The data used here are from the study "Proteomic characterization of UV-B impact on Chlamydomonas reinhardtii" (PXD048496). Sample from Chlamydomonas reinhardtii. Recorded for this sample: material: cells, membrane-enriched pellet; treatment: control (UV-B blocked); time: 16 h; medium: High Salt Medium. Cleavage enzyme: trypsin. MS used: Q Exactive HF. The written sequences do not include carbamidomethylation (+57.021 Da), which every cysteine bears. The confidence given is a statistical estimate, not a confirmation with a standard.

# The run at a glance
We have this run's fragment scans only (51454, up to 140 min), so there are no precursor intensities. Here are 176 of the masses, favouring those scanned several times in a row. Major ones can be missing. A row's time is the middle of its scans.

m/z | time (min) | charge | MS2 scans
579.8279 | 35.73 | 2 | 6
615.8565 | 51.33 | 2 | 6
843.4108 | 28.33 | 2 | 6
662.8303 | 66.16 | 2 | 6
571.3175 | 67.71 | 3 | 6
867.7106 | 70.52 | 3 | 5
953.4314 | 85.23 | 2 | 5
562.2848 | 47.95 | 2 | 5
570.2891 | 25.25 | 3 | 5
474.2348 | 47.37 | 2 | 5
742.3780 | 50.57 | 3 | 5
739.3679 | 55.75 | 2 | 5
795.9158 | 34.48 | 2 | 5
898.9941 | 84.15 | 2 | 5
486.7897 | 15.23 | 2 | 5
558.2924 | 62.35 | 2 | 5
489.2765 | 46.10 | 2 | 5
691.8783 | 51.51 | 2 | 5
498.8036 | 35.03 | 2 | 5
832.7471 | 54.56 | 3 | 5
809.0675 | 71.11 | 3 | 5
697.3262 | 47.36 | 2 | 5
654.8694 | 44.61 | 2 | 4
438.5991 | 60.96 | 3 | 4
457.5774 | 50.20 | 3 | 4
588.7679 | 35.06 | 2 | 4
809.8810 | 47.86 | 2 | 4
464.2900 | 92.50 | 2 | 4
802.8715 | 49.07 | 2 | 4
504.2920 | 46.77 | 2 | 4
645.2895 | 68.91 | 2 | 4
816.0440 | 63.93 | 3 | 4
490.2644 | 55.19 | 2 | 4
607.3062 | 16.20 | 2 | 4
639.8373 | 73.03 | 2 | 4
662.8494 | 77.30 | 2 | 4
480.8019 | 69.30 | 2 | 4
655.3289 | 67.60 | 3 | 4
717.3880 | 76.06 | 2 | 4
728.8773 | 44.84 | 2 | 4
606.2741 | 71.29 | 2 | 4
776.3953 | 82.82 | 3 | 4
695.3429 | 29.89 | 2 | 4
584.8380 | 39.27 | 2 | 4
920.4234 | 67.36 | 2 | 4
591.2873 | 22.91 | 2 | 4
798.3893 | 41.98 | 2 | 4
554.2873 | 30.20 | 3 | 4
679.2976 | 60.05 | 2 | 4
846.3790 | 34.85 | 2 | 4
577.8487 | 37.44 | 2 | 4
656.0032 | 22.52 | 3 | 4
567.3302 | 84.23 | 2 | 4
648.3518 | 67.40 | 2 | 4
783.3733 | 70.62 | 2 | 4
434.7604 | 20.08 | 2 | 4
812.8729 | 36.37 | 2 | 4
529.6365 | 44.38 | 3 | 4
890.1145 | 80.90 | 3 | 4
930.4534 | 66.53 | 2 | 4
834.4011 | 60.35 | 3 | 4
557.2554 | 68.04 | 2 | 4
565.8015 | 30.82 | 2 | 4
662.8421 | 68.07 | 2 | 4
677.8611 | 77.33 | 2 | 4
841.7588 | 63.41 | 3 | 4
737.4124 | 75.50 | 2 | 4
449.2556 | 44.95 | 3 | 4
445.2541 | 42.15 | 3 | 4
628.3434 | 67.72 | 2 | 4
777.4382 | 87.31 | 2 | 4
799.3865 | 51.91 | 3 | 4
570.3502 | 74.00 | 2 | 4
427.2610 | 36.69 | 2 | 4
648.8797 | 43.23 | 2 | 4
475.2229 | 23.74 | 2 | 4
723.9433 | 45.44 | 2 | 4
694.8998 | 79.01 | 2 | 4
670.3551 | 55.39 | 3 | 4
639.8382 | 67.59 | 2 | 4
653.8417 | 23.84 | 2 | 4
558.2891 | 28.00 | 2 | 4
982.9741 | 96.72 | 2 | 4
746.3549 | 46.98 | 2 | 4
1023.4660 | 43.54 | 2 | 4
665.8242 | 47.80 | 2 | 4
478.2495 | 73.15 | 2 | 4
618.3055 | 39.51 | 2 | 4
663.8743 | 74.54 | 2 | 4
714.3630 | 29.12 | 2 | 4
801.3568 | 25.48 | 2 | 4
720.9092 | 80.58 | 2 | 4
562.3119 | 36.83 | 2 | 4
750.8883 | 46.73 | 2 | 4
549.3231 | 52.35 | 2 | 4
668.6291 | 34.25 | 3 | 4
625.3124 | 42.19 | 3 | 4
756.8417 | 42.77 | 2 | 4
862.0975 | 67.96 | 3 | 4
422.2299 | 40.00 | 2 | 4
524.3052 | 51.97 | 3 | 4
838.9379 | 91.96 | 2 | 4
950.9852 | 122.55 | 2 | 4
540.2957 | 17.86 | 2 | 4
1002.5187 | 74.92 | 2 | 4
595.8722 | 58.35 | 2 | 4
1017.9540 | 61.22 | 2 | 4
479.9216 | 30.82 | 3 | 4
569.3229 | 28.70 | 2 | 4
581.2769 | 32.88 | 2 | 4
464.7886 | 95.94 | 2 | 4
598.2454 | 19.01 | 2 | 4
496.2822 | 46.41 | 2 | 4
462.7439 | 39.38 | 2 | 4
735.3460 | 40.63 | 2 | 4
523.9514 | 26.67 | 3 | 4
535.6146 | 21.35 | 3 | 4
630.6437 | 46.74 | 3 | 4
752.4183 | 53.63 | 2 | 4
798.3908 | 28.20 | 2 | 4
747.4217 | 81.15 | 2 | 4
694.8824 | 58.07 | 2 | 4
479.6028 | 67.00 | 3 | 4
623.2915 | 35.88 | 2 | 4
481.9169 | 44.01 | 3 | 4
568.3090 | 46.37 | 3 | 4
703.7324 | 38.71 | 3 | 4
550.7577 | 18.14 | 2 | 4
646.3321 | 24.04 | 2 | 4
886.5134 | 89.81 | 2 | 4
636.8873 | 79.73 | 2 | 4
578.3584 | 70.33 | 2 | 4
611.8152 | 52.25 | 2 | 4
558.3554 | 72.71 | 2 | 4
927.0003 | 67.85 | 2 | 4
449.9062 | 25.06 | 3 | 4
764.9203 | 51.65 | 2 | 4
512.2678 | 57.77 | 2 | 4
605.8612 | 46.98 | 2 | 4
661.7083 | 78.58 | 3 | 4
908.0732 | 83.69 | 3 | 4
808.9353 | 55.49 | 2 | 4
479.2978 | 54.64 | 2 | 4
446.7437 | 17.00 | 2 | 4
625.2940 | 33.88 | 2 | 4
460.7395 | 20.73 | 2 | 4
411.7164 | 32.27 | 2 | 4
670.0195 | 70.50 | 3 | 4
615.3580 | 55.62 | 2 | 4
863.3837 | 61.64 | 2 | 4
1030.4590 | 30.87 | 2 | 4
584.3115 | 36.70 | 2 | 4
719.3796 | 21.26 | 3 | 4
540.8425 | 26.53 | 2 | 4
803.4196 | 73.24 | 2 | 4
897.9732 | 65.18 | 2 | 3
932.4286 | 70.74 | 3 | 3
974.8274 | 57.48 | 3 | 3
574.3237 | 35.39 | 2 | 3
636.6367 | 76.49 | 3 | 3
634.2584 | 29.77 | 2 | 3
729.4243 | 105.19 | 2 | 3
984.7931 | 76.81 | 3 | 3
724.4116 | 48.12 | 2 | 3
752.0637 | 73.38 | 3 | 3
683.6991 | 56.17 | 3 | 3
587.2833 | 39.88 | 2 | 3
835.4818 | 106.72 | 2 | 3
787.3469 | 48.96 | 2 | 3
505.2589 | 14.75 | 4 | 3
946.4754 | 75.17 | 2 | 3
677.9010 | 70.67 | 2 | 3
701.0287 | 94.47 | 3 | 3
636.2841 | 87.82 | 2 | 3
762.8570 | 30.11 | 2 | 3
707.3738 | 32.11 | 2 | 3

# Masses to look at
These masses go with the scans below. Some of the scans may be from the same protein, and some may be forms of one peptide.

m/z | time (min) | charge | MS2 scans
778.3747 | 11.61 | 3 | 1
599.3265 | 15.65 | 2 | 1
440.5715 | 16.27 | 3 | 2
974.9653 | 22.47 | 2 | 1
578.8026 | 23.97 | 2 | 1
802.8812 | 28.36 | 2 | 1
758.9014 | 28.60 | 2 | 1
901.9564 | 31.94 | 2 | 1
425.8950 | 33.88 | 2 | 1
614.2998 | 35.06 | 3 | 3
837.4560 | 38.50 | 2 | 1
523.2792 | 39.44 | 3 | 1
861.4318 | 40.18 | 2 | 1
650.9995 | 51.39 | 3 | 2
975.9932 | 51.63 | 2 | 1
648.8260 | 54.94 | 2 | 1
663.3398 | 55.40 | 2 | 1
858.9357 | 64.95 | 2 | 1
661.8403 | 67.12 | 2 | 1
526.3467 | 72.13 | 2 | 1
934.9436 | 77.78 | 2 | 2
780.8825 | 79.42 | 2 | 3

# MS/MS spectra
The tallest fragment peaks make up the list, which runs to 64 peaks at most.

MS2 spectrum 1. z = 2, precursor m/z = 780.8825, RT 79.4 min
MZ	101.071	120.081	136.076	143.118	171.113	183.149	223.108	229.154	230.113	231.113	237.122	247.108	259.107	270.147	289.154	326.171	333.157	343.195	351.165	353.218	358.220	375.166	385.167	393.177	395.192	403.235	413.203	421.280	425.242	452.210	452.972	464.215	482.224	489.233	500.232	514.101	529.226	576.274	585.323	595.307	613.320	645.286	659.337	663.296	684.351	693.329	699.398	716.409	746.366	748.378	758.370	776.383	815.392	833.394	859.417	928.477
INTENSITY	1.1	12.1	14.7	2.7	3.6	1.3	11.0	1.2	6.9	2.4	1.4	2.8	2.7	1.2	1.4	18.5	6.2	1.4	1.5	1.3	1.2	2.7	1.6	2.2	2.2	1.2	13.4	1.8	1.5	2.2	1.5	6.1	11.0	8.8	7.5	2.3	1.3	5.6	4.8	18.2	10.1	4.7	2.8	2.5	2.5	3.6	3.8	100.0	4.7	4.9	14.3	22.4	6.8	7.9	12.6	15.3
Putative peptide: AVYPLDSSIYTQFG, 0.99
Protein: Uncharacterized protein (CHLRE_02g077850v5, A0A2K3E0A7)
What each peak is:
int(PLD)	326.171
b9-H2O	928.477
immonium Y	136.076
int(PLDS)	413.203
immonium F	120.081
y2	223.108
int(PLDSSI)	613.320
int(YPLD)	489.233
b8	833.394
int(PLDSS)	500.232
y7	815.392
y3-H2O	333.157
b7	746.366
b2	171.113
b6	659.337
a2	143.118
int(YTQ-H2O)	375.166
int(YTQ)	393.177
y4	452.210
y3	351.165
immonium Q	101.071

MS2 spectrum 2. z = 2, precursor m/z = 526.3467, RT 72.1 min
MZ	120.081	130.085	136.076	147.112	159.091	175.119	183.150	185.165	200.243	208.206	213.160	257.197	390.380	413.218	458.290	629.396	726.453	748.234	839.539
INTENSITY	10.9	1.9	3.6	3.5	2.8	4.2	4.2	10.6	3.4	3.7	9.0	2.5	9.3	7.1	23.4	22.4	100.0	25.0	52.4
Putative peptide: LVLPLVLER, 0.99
Protein: Proteasome activator Blm10 mid region domain-containing protein (CHLRE_14g628702v5, A0A2K3CYI3)
What each peak is:
y6	726.453
y7	839.539
y5	629.396
a2	185.165
b2	213.160
y1	175.119

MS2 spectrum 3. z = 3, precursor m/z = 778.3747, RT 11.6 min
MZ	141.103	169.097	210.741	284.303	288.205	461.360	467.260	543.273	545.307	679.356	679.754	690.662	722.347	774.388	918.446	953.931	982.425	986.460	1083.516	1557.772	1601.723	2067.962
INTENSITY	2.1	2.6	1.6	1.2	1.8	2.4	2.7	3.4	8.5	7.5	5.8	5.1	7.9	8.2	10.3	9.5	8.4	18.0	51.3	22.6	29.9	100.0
Putative peptide: APPPPGSKPGSGSGPGSGSGGDGAEIR, 0.60
Protein: Proteasome activator Blm10 mid region domain-containing protein (CHLRE_14g628702v5, A0A2K3CYI3), if the peptide is right
What each peak is:
y24	2067.962
y19	1601.723
y10	918.446
y5	545.307
y8	774.388
y25^3+	722.347
int(PPGSK)	467.260
b2	169.097
a2	141.103
y2	288.205

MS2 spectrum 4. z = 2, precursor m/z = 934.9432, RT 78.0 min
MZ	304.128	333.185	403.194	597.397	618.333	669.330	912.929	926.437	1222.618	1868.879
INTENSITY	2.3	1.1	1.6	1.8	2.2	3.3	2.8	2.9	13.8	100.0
Putative peptide: (+27.99)-FGAVEDAFVATDRETGR, 0.35
Protein: RRM domain-containing protein (CHLRE_09g392350v5, A0A2K3DDE6), if the peptide is right
What each peak is:
prec	1868.879
y11	1222.618
y12^2+	669.330
prec-NH3^2+	926.437
b3	304.128
y5	618.333
b4	403.194
y3	333.185

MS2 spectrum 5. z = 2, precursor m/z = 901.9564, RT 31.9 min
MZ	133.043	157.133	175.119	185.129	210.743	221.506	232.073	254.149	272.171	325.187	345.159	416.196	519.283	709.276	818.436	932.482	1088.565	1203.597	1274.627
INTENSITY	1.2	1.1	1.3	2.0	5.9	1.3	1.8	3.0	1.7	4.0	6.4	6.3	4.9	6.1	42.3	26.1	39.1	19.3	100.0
Putative peptide: ALCAIADGVNPTTGVSTR, 0.99
Protein: Uncharacterized protein (CHLRE_16g687300v5, A0A2K3CUL8)
What each peak is:
y13	1274.627
y8	818.436
y11	1088.565
y9	932.482
y12	1203.597
b3	345.159
b4	416.196
y5	519.283
b2	185.129
int(CA)	232.073
y1	175.119
immonium C(cam)	133.043
a2	157.133

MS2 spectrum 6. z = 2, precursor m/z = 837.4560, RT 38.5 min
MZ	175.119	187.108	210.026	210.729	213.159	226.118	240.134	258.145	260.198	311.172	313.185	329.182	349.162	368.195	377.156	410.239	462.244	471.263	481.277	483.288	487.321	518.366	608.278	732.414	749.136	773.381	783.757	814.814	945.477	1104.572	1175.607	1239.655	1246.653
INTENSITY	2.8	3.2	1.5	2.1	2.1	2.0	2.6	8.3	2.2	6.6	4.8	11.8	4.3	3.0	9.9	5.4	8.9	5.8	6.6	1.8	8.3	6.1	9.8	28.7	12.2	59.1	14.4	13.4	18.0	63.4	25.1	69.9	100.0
Putative peptide: SVAAVAASATTAGEGAVLK, 0.90
Protein: Uncharacterized protein (CHLRE_06g263250v5, A0A2K3DMT2)
What each peak is:
y14	1246.653
y12	1104.572
y13	1175.607
b4	329.182
b3	258.145
y5	487.321
b4-H2O	311.172
b6-H2O	481.277
b5-H2O	410.239
int(AAVA)	313.185
b2	187.108
b3-H2O	240.134
y2	260.198
int(VL)	213.159

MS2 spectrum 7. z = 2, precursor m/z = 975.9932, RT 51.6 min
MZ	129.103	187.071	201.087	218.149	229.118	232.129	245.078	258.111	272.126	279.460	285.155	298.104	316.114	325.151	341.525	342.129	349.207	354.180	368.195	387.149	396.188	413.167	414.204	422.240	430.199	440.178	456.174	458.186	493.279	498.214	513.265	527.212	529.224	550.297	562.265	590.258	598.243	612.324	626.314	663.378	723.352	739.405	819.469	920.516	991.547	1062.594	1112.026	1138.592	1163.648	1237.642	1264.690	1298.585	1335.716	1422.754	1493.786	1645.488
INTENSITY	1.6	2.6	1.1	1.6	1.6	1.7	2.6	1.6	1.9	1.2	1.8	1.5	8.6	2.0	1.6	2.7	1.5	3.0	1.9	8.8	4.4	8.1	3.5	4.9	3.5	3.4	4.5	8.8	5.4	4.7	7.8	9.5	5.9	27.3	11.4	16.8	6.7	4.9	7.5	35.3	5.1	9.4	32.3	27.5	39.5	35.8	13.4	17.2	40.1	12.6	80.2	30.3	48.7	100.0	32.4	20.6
Putative peptide: ADEAAASATTAATGVLGAGFAK, 0.99
Protein: Uncharacterized protein (CHLRE_03g145647v5, A0A2K3DVC5)
What each peak is:
y16	1422.754
y14	1264.690
y15	1335.716
y13	1163.648
y11	991.547
y12	1062.594
y7	663.378
y17	1493.786
y9	819.469
y10	920.516
y6	550.297
b5	458.186
b4	387.149
b3	316.114
b7-H2O	598.243
b6	529.224
y5	493.279
y4	422.240
b5-H2O	440.178
int(DE)	245.078
b2	187.071
y1-H2O	129.103
y2	218.149
b3-H2O	298.104
int(EA)	201.087

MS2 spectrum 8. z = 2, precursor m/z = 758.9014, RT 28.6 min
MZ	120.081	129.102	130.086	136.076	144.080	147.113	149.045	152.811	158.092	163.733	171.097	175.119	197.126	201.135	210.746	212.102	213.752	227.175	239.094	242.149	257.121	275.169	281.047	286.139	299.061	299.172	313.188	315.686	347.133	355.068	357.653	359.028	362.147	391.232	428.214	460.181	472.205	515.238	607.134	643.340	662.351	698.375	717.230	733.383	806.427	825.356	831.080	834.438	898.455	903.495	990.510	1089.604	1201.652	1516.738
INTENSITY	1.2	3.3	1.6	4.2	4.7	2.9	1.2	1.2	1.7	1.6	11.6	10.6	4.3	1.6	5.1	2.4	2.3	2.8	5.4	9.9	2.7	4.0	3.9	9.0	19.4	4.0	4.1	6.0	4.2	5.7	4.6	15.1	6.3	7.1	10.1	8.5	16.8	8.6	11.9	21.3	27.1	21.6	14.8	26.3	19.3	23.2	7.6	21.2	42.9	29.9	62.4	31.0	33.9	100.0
Putative peptide: AAVADVSGLASSAAAGAK, 0.99
Protein: Uncharacterized protein (CHLRE_06g263250v5, A0A2K3DMT2)
What each peak is:
y12	990.510
y13	1089.604
y11	903.495
y8	662.351
y9	733.383
b5	428.214
b3	242.149
int(VAD)	286.139
b4	313.188
y3	275.169
y1-H2O	129.102
y1	147.113
y1-NH3	130.086

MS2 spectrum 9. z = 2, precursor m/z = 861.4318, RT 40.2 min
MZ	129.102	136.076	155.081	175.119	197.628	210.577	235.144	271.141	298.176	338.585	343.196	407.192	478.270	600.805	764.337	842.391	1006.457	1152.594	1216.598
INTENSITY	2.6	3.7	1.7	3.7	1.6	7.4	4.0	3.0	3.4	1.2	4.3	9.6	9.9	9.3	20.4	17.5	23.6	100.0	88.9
Putative peptide: YVSGVPLLEQM(+15.99)GEQR, 0.90
Protein: Uncharacterized protein (CHLRE_09g401701v5, A0A2K3DF22)
What each peak is:
y10-CH4SO	1152.594
y10	1216.598
y8	1006.457
y6	764.337
b4	407.192
int(VSGV)	343.196
a2	235.144
y1	175.119
immonium Y	136.076

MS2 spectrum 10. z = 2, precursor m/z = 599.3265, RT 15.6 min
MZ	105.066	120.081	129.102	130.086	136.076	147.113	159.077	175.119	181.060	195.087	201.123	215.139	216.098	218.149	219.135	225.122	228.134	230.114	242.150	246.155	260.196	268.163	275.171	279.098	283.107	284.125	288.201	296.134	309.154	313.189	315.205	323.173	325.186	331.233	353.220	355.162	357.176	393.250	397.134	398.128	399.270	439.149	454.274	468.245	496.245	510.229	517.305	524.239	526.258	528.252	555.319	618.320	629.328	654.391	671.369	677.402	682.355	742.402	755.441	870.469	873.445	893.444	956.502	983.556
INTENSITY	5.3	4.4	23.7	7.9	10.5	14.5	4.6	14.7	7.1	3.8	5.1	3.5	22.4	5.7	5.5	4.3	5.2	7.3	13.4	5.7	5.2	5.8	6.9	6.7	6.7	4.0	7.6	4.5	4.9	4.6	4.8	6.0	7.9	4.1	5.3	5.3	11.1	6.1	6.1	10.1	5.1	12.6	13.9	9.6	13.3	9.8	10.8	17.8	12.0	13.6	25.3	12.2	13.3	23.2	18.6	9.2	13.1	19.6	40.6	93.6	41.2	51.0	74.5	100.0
Putative peptide: LQDVAGPELQK, 0.99
Protein: Proteasome activator Blm10 mid region domain-containing protein (CHLRE_14g628702v5, A0A2K3CYI3)
What each peak is:
y9	956.502
y1-H2O	129.102
y7	742.402
y6	671.369
y1	147.113
b2	242.150
b3	357.176
y4	517.305
y1-NH3	130.086
y2	275.171
b2-NH3	225.122

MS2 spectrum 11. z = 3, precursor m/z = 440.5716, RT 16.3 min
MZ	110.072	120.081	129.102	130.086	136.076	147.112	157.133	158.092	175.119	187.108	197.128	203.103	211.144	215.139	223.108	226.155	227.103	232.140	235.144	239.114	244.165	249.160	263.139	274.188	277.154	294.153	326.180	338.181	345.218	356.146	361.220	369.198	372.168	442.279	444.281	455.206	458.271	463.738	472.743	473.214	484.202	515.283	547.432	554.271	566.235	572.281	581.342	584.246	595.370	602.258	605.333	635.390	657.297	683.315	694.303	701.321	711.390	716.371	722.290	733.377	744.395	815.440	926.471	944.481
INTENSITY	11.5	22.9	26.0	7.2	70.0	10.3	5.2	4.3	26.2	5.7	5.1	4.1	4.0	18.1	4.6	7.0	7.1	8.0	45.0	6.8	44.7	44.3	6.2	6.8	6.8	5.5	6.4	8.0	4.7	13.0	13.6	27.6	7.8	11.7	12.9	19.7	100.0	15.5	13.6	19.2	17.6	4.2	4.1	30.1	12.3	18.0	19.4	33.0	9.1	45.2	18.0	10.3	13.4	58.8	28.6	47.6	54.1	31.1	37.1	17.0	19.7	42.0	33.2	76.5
Putative peptide: VYIEAYHTVPK, 0.99
Protein: Channelopsin 1 (CHLRE_14g611300v5, A0A2K3CXC9)
What each peak is:
y8	944.481
immonium Y	136.076
a2	235.144
y2	244.165
y7	815.440
y8-H2O	926.471
y1-H2O	129.102
y6	744.395
y5	581.342
int(AYHT)	473.214
y8-H2O^2+	463.738
y8^2+	472.743
y4	444.281
immonium H	110.072
y1	147.112
int(HTV)	338.181
int(AYH)	372.168
y1-NH3	130.086
y2-H2O	226.155
b2	263.139

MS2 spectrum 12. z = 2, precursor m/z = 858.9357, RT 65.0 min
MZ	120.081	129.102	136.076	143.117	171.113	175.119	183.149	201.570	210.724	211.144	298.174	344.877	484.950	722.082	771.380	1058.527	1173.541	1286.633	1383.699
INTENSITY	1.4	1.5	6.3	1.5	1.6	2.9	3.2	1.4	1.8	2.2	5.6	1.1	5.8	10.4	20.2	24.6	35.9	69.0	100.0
Putative peptide: AVYPLDSSIYTQFGR, 0.99
Protein: Uncharacterized protein (CHLRE_02g077850v5, A0A2K3E0A7)
What each peak is:
y12	1383.699
y11	1286.633
y10	1173.541
y9	1058.527
y6	771.380
immonium Y	136.076
int(PL-CO)	183.149
y1	175.119
int(PL)	211.144
b2	171.113
a2	143.117
immonium F	120.081

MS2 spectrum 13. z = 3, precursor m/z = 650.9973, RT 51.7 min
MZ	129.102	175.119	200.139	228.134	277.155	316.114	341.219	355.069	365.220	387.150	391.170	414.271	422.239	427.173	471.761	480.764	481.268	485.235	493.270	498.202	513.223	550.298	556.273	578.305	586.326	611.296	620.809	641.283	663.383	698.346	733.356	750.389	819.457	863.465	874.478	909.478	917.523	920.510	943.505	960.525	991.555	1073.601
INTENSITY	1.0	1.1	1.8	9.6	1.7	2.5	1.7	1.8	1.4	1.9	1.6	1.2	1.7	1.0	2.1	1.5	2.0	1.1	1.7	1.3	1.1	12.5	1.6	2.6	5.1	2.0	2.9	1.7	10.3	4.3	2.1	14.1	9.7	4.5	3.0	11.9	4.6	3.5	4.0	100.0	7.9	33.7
The same neutral mass as scan 7, at another charge and at about the same time. The peaks in common include scan 7's b3, b4, y4, y5, y6, y7, y10 and y11.
Putative peptide: ADEAAASATTAATGVLGAGFAK, 0.90
Protein: Uncharacterized protein (CHLRE_03g145647v5, A0A2K3DVC5)
What each peak is:
y6	550.298
y7	663.383
y11	991.555
y10	920.510
b3	316.114
b4	387.150
y2-H2O	200.139
y4	422.239
y5	493.270
y3	365.220
y1-H2O	129.102
Further peaks fit a co-eluting peptide: VQLPLTAFQQR/2 at m/z 650.87, with y1 175.119, b2 228.134, b3 341.219, y4 578.305, y6 750.389, y8 960.525, y9 1073.601

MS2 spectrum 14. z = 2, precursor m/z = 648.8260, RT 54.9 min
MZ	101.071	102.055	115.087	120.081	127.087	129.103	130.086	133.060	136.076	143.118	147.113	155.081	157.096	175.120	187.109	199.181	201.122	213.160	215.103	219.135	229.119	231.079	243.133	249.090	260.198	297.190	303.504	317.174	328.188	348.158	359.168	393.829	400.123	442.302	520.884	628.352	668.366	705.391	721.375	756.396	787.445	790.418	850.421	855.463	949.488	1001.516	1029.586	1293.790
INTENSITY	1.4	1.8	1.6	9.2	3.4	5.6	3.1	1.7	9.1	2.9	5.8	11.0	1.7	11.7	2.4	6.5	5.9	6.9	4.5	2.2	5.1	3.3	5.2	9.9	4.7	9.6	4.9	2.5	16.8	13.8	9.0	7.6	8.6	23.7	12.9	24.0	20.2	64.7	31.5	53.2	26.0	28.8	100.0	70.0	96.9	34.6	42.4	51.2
Putative peptide: M(+15.99)TVVEGWFVGR, 0.98
Protein: Calcium-transporting ATPase (CHLRE_09g388850v5, A0A2K3DDM4)
What each peak is:
y7	850.421
y8	949.488
y6	721.375
int(VVE)	328.188
b3	348.158
y1	175.120
b2	249.090
immonium F	120.081
b2-H2O	231.079
immonium E	102.055

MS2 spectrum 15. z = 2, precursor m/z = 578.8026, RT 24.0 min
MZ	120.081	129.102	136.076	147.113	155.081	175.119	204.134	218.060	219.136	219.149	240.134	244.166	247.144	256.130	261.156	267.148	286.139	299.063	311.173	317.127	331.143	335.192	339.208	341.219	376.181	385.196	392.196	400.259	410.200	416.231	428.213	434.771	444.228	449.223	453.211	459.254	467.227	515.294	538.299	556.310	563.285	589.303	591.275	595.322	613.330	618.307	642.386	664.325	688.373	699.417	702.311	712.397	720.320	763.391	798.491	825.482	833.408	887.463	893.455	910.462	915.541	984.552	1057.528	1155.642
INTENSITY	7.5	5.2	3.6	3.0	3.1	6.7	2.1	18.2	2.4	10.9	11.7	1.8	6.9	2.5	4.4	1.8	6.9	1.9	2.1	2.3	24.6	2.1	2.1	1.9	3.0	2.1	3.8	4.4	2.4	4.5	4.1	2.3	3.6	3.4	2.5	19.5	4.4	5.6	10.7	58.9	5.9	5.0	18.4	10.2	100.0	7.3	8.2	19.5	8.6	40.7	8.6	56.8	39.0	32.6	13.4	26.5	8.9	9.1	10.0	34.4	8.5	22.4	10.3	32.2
Putative peptide: VFFVTNNSTK, 0.99
Protein: phosphoglycolate phosphatase (Pgp1, Q948T5)
What each peak is:
y8	910.462
y7	763.391
y6	664.325
a2	219.149
y9	1057.528
immonium F	120.081
b2	247.144
y1-H2O	129.102
y1	147.113
y3	335.192
Further peaks fit a co-eluting peptide: GCLLVGPPGTGK/2 at m/z 578.31, with y2 204.134, b2 218.060, b3 331.143, b4 444.228, y5 459.254, y6 556.310, y7 613.330, y8 712.397, y9 825.482

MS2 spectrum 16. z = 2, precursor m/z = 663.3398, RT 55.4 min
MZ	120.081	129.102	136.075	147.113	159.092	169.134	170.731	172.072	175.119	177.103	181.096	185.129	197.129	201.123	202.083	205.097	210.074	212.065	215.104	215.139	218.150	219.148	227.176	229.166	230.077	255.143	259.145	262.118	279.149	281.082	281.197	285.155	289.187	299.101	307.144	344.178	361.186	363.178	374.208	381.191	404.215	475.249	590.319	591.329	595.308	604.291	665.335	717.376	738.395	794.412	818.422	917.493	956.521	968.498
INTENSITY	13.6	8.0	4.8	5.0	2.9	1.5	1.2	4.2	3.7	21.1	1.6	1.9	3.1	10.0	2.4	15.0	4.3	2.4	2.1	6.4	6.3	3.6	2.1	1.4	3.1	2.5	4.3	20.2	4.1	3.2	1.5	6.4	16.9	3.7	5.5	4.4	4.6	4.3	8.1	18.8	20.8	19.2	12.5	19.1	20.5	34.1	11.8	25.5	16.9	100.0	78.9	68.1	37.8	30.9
Putative peptide: GFGFVTLEAN(+0.98)AAK, 0.99
Protein: RRM domain-containing protein (CHLRE_09g392350v5, A0A2K3DDE6)
What each peak is:
y8	818.422
y9	917.493
y6	604.291
y7	717.376
a2	177.103
y4	404.215
b3	262.118
y5	475.249
y3	289.187
b2	205.097
immonium F	120.081
y2-NH3	201.123
y1-H2O	129.102
int(TL)	215.139
y2	218.150
y1	147.113
int(TLE)	344.178
int(TL-H2O)	197.129

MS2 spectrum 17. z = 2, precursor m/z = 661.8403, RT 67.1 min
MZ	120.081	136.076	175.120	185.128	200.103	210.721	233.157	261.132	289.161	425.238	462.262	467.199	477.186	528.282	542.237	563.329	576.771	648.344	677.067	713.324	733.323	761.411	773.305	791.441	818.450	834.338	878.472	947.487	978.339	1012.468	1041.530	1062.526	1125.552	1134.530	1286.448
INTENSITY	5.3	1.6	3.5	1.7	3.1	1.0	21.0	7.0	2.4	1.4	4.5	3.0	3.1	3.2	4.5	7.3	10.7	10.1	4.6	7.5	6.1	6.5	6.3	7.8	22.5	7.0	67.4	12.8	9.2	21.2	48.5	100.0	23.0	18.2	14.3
Putative peptide: FIDEGLWSLSR, 0.99
Protein: Uncharacterized protein (CHLRE_09g401701v5, A0A2K3DF22)
What each peak is:
y9	1062.526
y7	818.450
y8	947.487
y5	648.344
immonium F	120.081
y4	462.262
y1	175.120
Further peaks fit a co-eluting peptide: LAPYSEVFGLAR/2 at m/z 661.86, with b2 185.128, y5 563.329, y7 791.441, y8 878.472, y9 1041.530

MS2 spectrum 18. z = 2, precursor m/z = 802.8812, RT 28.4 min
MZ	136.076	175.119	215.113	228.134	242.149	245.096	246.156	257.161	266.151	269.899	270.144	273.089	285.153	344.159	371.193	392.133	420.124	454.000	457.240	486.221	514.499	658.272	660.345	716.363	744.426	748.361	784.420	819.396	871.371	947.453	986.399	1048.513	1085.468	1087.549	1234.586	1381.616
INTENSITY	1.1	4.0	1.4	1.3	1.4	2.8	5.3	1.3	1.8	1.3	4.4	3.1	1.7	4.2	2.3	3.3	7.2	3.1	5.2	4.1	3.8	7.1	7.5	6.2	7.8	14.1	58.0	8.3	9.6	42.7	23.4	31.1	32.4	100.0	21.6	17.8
Putative peptide: (+27.99)-AAVTDATGAASSAAADAR, 0.80
Protein: Uncharacterized protein (CHLRE_06g263250v5, A0A2K3DMT2), if the peptide is right
What each peak is:
y11	947.453
y12	1048.513
y8	748.361
y9	819.396
y2	246.156
b3	270.144
y3-NH3	344.159
b5	486.221
y1	175.119
b4	371.193
a3	242.149

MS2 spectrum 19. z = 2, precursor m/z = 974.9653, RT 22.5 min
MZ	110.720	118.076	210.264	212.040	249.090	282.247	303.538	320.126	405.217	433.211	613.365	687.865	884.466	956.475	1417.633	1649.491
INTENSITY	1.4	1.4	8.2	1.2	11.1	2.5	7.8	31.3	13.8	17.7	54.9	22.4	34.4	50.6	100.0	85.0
Putative peptide: TM(+15.99)ALVSEAGDDETPLQQK, 0.90
Protein: Calcium-transporting ATPase (CHLRE_09g388850v5, A0A2K3DDM4)
What each peak is:
y13	1417.633
y5	613.365
b3	320.126
b4	433.211
a4	405.217
b2	249.090

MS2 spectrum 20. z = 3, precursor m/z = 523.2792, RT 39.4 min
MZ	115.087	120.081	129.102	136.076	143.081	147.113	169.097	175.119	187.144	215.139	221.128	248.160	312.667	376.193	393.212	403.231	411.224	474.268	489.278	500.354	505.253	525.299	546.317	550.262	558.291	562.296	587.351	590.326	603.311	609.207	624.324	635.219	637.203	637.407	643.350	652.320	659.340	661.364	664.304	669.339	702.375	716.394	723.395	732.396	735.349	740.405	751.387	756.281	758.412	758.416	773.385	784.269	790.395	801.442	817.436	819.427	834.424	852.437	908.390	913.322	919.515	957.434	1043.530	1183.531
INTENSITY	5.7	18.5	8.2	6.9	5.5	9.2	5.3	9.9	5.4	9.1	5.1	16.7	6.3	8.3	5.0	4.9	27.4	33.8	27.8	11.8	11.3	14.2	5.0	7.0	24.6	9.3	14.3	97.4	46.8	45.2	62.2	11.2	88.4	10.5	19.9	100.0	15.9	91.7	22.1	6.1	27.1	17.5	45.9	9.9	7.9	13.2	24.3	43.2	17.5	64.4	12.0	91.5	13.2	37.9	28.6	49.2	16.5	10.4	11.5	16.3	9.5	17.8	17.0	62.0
Putative peptide: SRGFGFVTLEANAAK, 0.99
Protein: RRM domain-containing protein (CHLRE_09g392350v5, A0A2K3DDE6)
What each peak is:
b6	652.320
a6	624.324
y6	603.311
a7	723.395
y5	474.268
y8	817.436
b7	751.387
immonium F	120.081
y7	716.394
b8-H2O	834.424
b5	505.253
b8	852.437
y1	147.113
y1-H2O	129.102
y4	403.231

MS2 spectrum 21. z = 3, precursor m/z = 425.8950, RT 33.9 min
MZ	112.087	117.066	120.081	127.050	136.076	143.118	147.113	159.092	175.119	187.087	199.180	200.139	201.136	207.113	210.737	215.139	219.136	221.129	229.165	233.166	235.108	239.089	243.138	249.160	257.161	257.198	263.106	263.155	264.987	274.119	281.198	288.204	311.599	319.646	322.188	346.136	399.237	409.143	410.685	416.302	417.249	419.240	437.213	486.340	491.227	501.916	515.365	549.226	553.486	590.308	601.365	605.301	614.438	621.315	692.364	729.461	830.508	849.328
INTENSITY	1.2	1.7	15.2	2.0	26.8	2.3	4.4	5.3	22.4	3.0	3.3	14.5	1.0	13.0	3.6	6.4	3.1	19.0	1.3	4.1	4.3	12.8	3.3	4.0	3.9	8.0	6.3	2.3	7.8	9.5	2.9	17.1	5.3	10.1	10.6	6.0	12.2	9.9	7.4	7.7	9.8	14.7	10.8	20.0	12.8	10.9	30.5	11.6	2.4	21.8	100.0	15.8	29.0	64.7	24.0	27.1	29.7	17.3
Putative peptide: GSDWTDVVLRK, 0.99
Protein: Uncharacterized protein (CHLRE_16g687300v5, A0A2K3CUL8)
What each peak is:
y4	515.365
y7	830.508
y5	614.438
y6	729.461
y3-NH3^2+	200.139
y3	416.302
immonium W	159.092
y1	147.113
b2-H2O	127.050
a2	117.066
immonium R-NH3	112.087

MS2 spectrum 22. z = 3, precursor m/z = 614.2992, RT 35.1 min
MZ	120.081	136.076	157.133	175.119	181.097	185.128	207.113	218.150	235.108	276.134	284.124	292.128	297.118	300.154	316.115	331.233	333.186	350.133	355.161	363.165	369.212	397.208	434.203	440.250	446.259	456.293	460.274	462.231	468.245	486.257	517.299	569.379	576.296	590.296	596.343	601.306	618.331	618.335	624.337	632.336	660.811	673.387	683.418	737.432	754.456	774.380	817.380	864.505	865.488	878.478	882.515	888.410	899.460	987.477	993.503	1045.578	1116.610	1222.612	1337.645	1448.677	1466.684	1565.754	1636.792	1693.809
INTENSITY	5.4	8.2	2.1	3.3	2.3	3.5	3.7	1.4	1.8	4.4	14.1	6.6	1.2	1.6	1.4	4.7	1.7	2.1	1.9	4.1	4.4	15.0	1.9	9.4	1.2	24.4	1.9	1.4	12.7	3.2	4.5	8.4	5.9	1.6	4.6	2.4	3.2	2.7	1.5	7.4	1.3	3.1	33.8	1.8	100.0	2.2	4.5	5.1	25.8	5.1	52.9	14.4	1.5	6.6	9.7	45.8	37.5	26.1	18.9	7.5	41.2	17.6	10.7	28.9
Putative peptide: FGAVEDAFVATDRETGR, 0.99
Protein: RRM domain-containing protein (CHLRE_09g392350v5, A0A2K3DDE6)
What each peak is:
y13	1466.684
y16	1693.809
y11	1222.612
y12	1337.645
y14	1565.754
y8-NH3	888.410
y15	1636.792
y13-H2O	1448.677
y9-NH3	987.477
y10^2+	576.296
immonium F	120.081
y7-NH3	817.380
b3	276.134
y1	175.119
y5	618.331
y5-NH3	601.306
y14-H2O^2+	774.380
y3	333.186
int(AVE)	300.154
int(EDA)	316.115
y4	462.231
y12-NH3^2+	660.811

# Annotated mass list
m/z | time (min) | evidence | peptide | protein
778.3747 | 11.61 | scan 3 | APPPPGSKPGSGSGPGSGSGGDGAEIR (uncertain) | Proteasome activator Blm10 mid region domain-containing protein (A0A2K3CYI3), if the peptide is right
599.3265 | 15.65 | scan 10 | LQDVAGPELQK | Proteasome activator Blm10 mid region domain-containing protein (A0A2K3CYI3)
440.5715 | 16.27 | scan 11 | VYIEAYHTVPK | Channelopsin 1 (A0A2K3CXC9)
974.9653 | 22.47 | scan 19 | TM(+15.99)ALVSEAGDDETPLQQK | Calcium-transporting ATPase (A0A2K3DDM4)
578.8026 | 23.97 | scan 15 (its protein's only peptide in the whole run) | VFFVTNNSTK | Pgp1 (rests on one peptide)
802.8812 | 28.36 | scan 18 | (+27.99)-AAVTDATGAASSAAADAR (uncertain) | Uncharacterized protein (A0A2K3DMT2), if the peptide is right
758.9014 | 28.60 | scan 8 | AAVADVSGLASSAAAGAK | Uncharacterized protein (A0A2K3DMT2)
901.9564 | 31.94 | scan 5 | ALCAIADGVNPTTGVSTR | Uncharacterized protein (A0A2K3CUL8)
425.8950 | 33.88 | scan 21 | GSDWTDVVLRK | Uncharacterized protein (A0A2K3CUL8)
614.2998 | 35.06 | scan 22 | FGAVEDAFVATDRETGR | RRM domain-containing protein (A0A2K3DDE6)
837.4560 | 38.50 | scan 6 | SVAAVAASATTAGEGAVLK | Uncharacterized protein (A0A2K3DMT2)
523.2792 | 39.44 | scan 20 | SRGFGFVTLEANAAK | RRM domain-containing protein (A0A2K3DDE6)
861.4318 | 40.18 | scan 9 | YVSGVPLLEQM(+15.99)GEQR | Uncharacterized protein (A0A2K3DF22)
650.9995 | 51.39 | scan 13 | ADEAAASATTAATGVLGAGFAK | Uncharacterized protein (A0A2K3DVC5)
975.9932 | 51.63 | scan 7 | ADEAAASATTAATGVLGAGFAK | Uncharacterized protein (A0A2K3DVC5)
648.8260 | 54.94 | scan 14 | M(+15.99)TVVEGWFVGR | Calcium-transporting ATPase (A0A2K3DDM4)
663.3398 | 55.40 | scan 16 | GFGFVTLEAN(+0.98)AAK | RRM domain-containing protein (A0A2K3DDE6)
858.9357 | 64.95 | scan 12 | AVYPLDSSIYTQFGR | Uncharacterized protein (A0A2K3E0A7)
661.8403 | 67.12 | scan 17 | FIDEGLWSLSR | Uncharacterized protein (A0A2K3DF22)
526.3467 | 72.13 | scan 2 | LVLPLVLER | Proteasome activator Blm10 mid region domain-containing protein (A0A2K3CYI3)
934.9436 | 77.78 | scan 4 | (+27.99)-FGAVEDAFVATDRETGR (only a guess) | RRM domain-containing protein (A0A2K3DDE6), if the peptide is right
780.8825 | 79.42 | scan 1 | AVYPLDSSIYTQFG | Uncharacterized protein (A0A2K3E0A7)

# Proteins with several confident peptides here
- Scans 1 and 12: 2 peptides of Uncharacterized protein (CHLRE_02g077850v5, A0A2K3E0A7). These scans cover residues 766-780 of its 783 residues.
- Scans 2 and 10: 2 peptides of Proteasome activator Blm10 mid region domain-containing protein (CHLRE_14g628702v5, A0A2K3CYI3). These scans cover residues 547-555 and 2392-2402 of its 2676 residues. Scan 3 may belong here too.
- Scans 5 and 21: 2 peptides of Uncharacterized protein (CHLRE_16g687300v5, A0A2K3CUL8). These scans cover residues 167-177 and 182-199 of its 205 residues.
- Scans 6 and 8: 2 peptides of Uncharacterized protein (CHLRE_06g263250v5, A0A2K3DMT2). These scans cover residues 36-54 and 76-93 of its 3721 residues. Scan 18 may belong here too.
- Scans 9 and 17: 2 peptides of Uncharacterized protein (CHLRE_09g401701v5, A0A2K3DF22). These scans cover residues 265-275 and 318-332 of its 361 residues.
- Scans 14 and 19: 2 peptides of Calcium-transporting ATPase (CHLRE_09g388850v5, A0A2K3DDM4). These scans cover residues 263-280 and 393-403 of its 1168 residues.
- Scans 16, 20 and 22: 3 peptides of RRM domain-containing protein (CHLRE_09g392350v5, A0A2K3DDE6). These scans cover residues 26-57 of its 170 residues. Scan 4 may belong here too.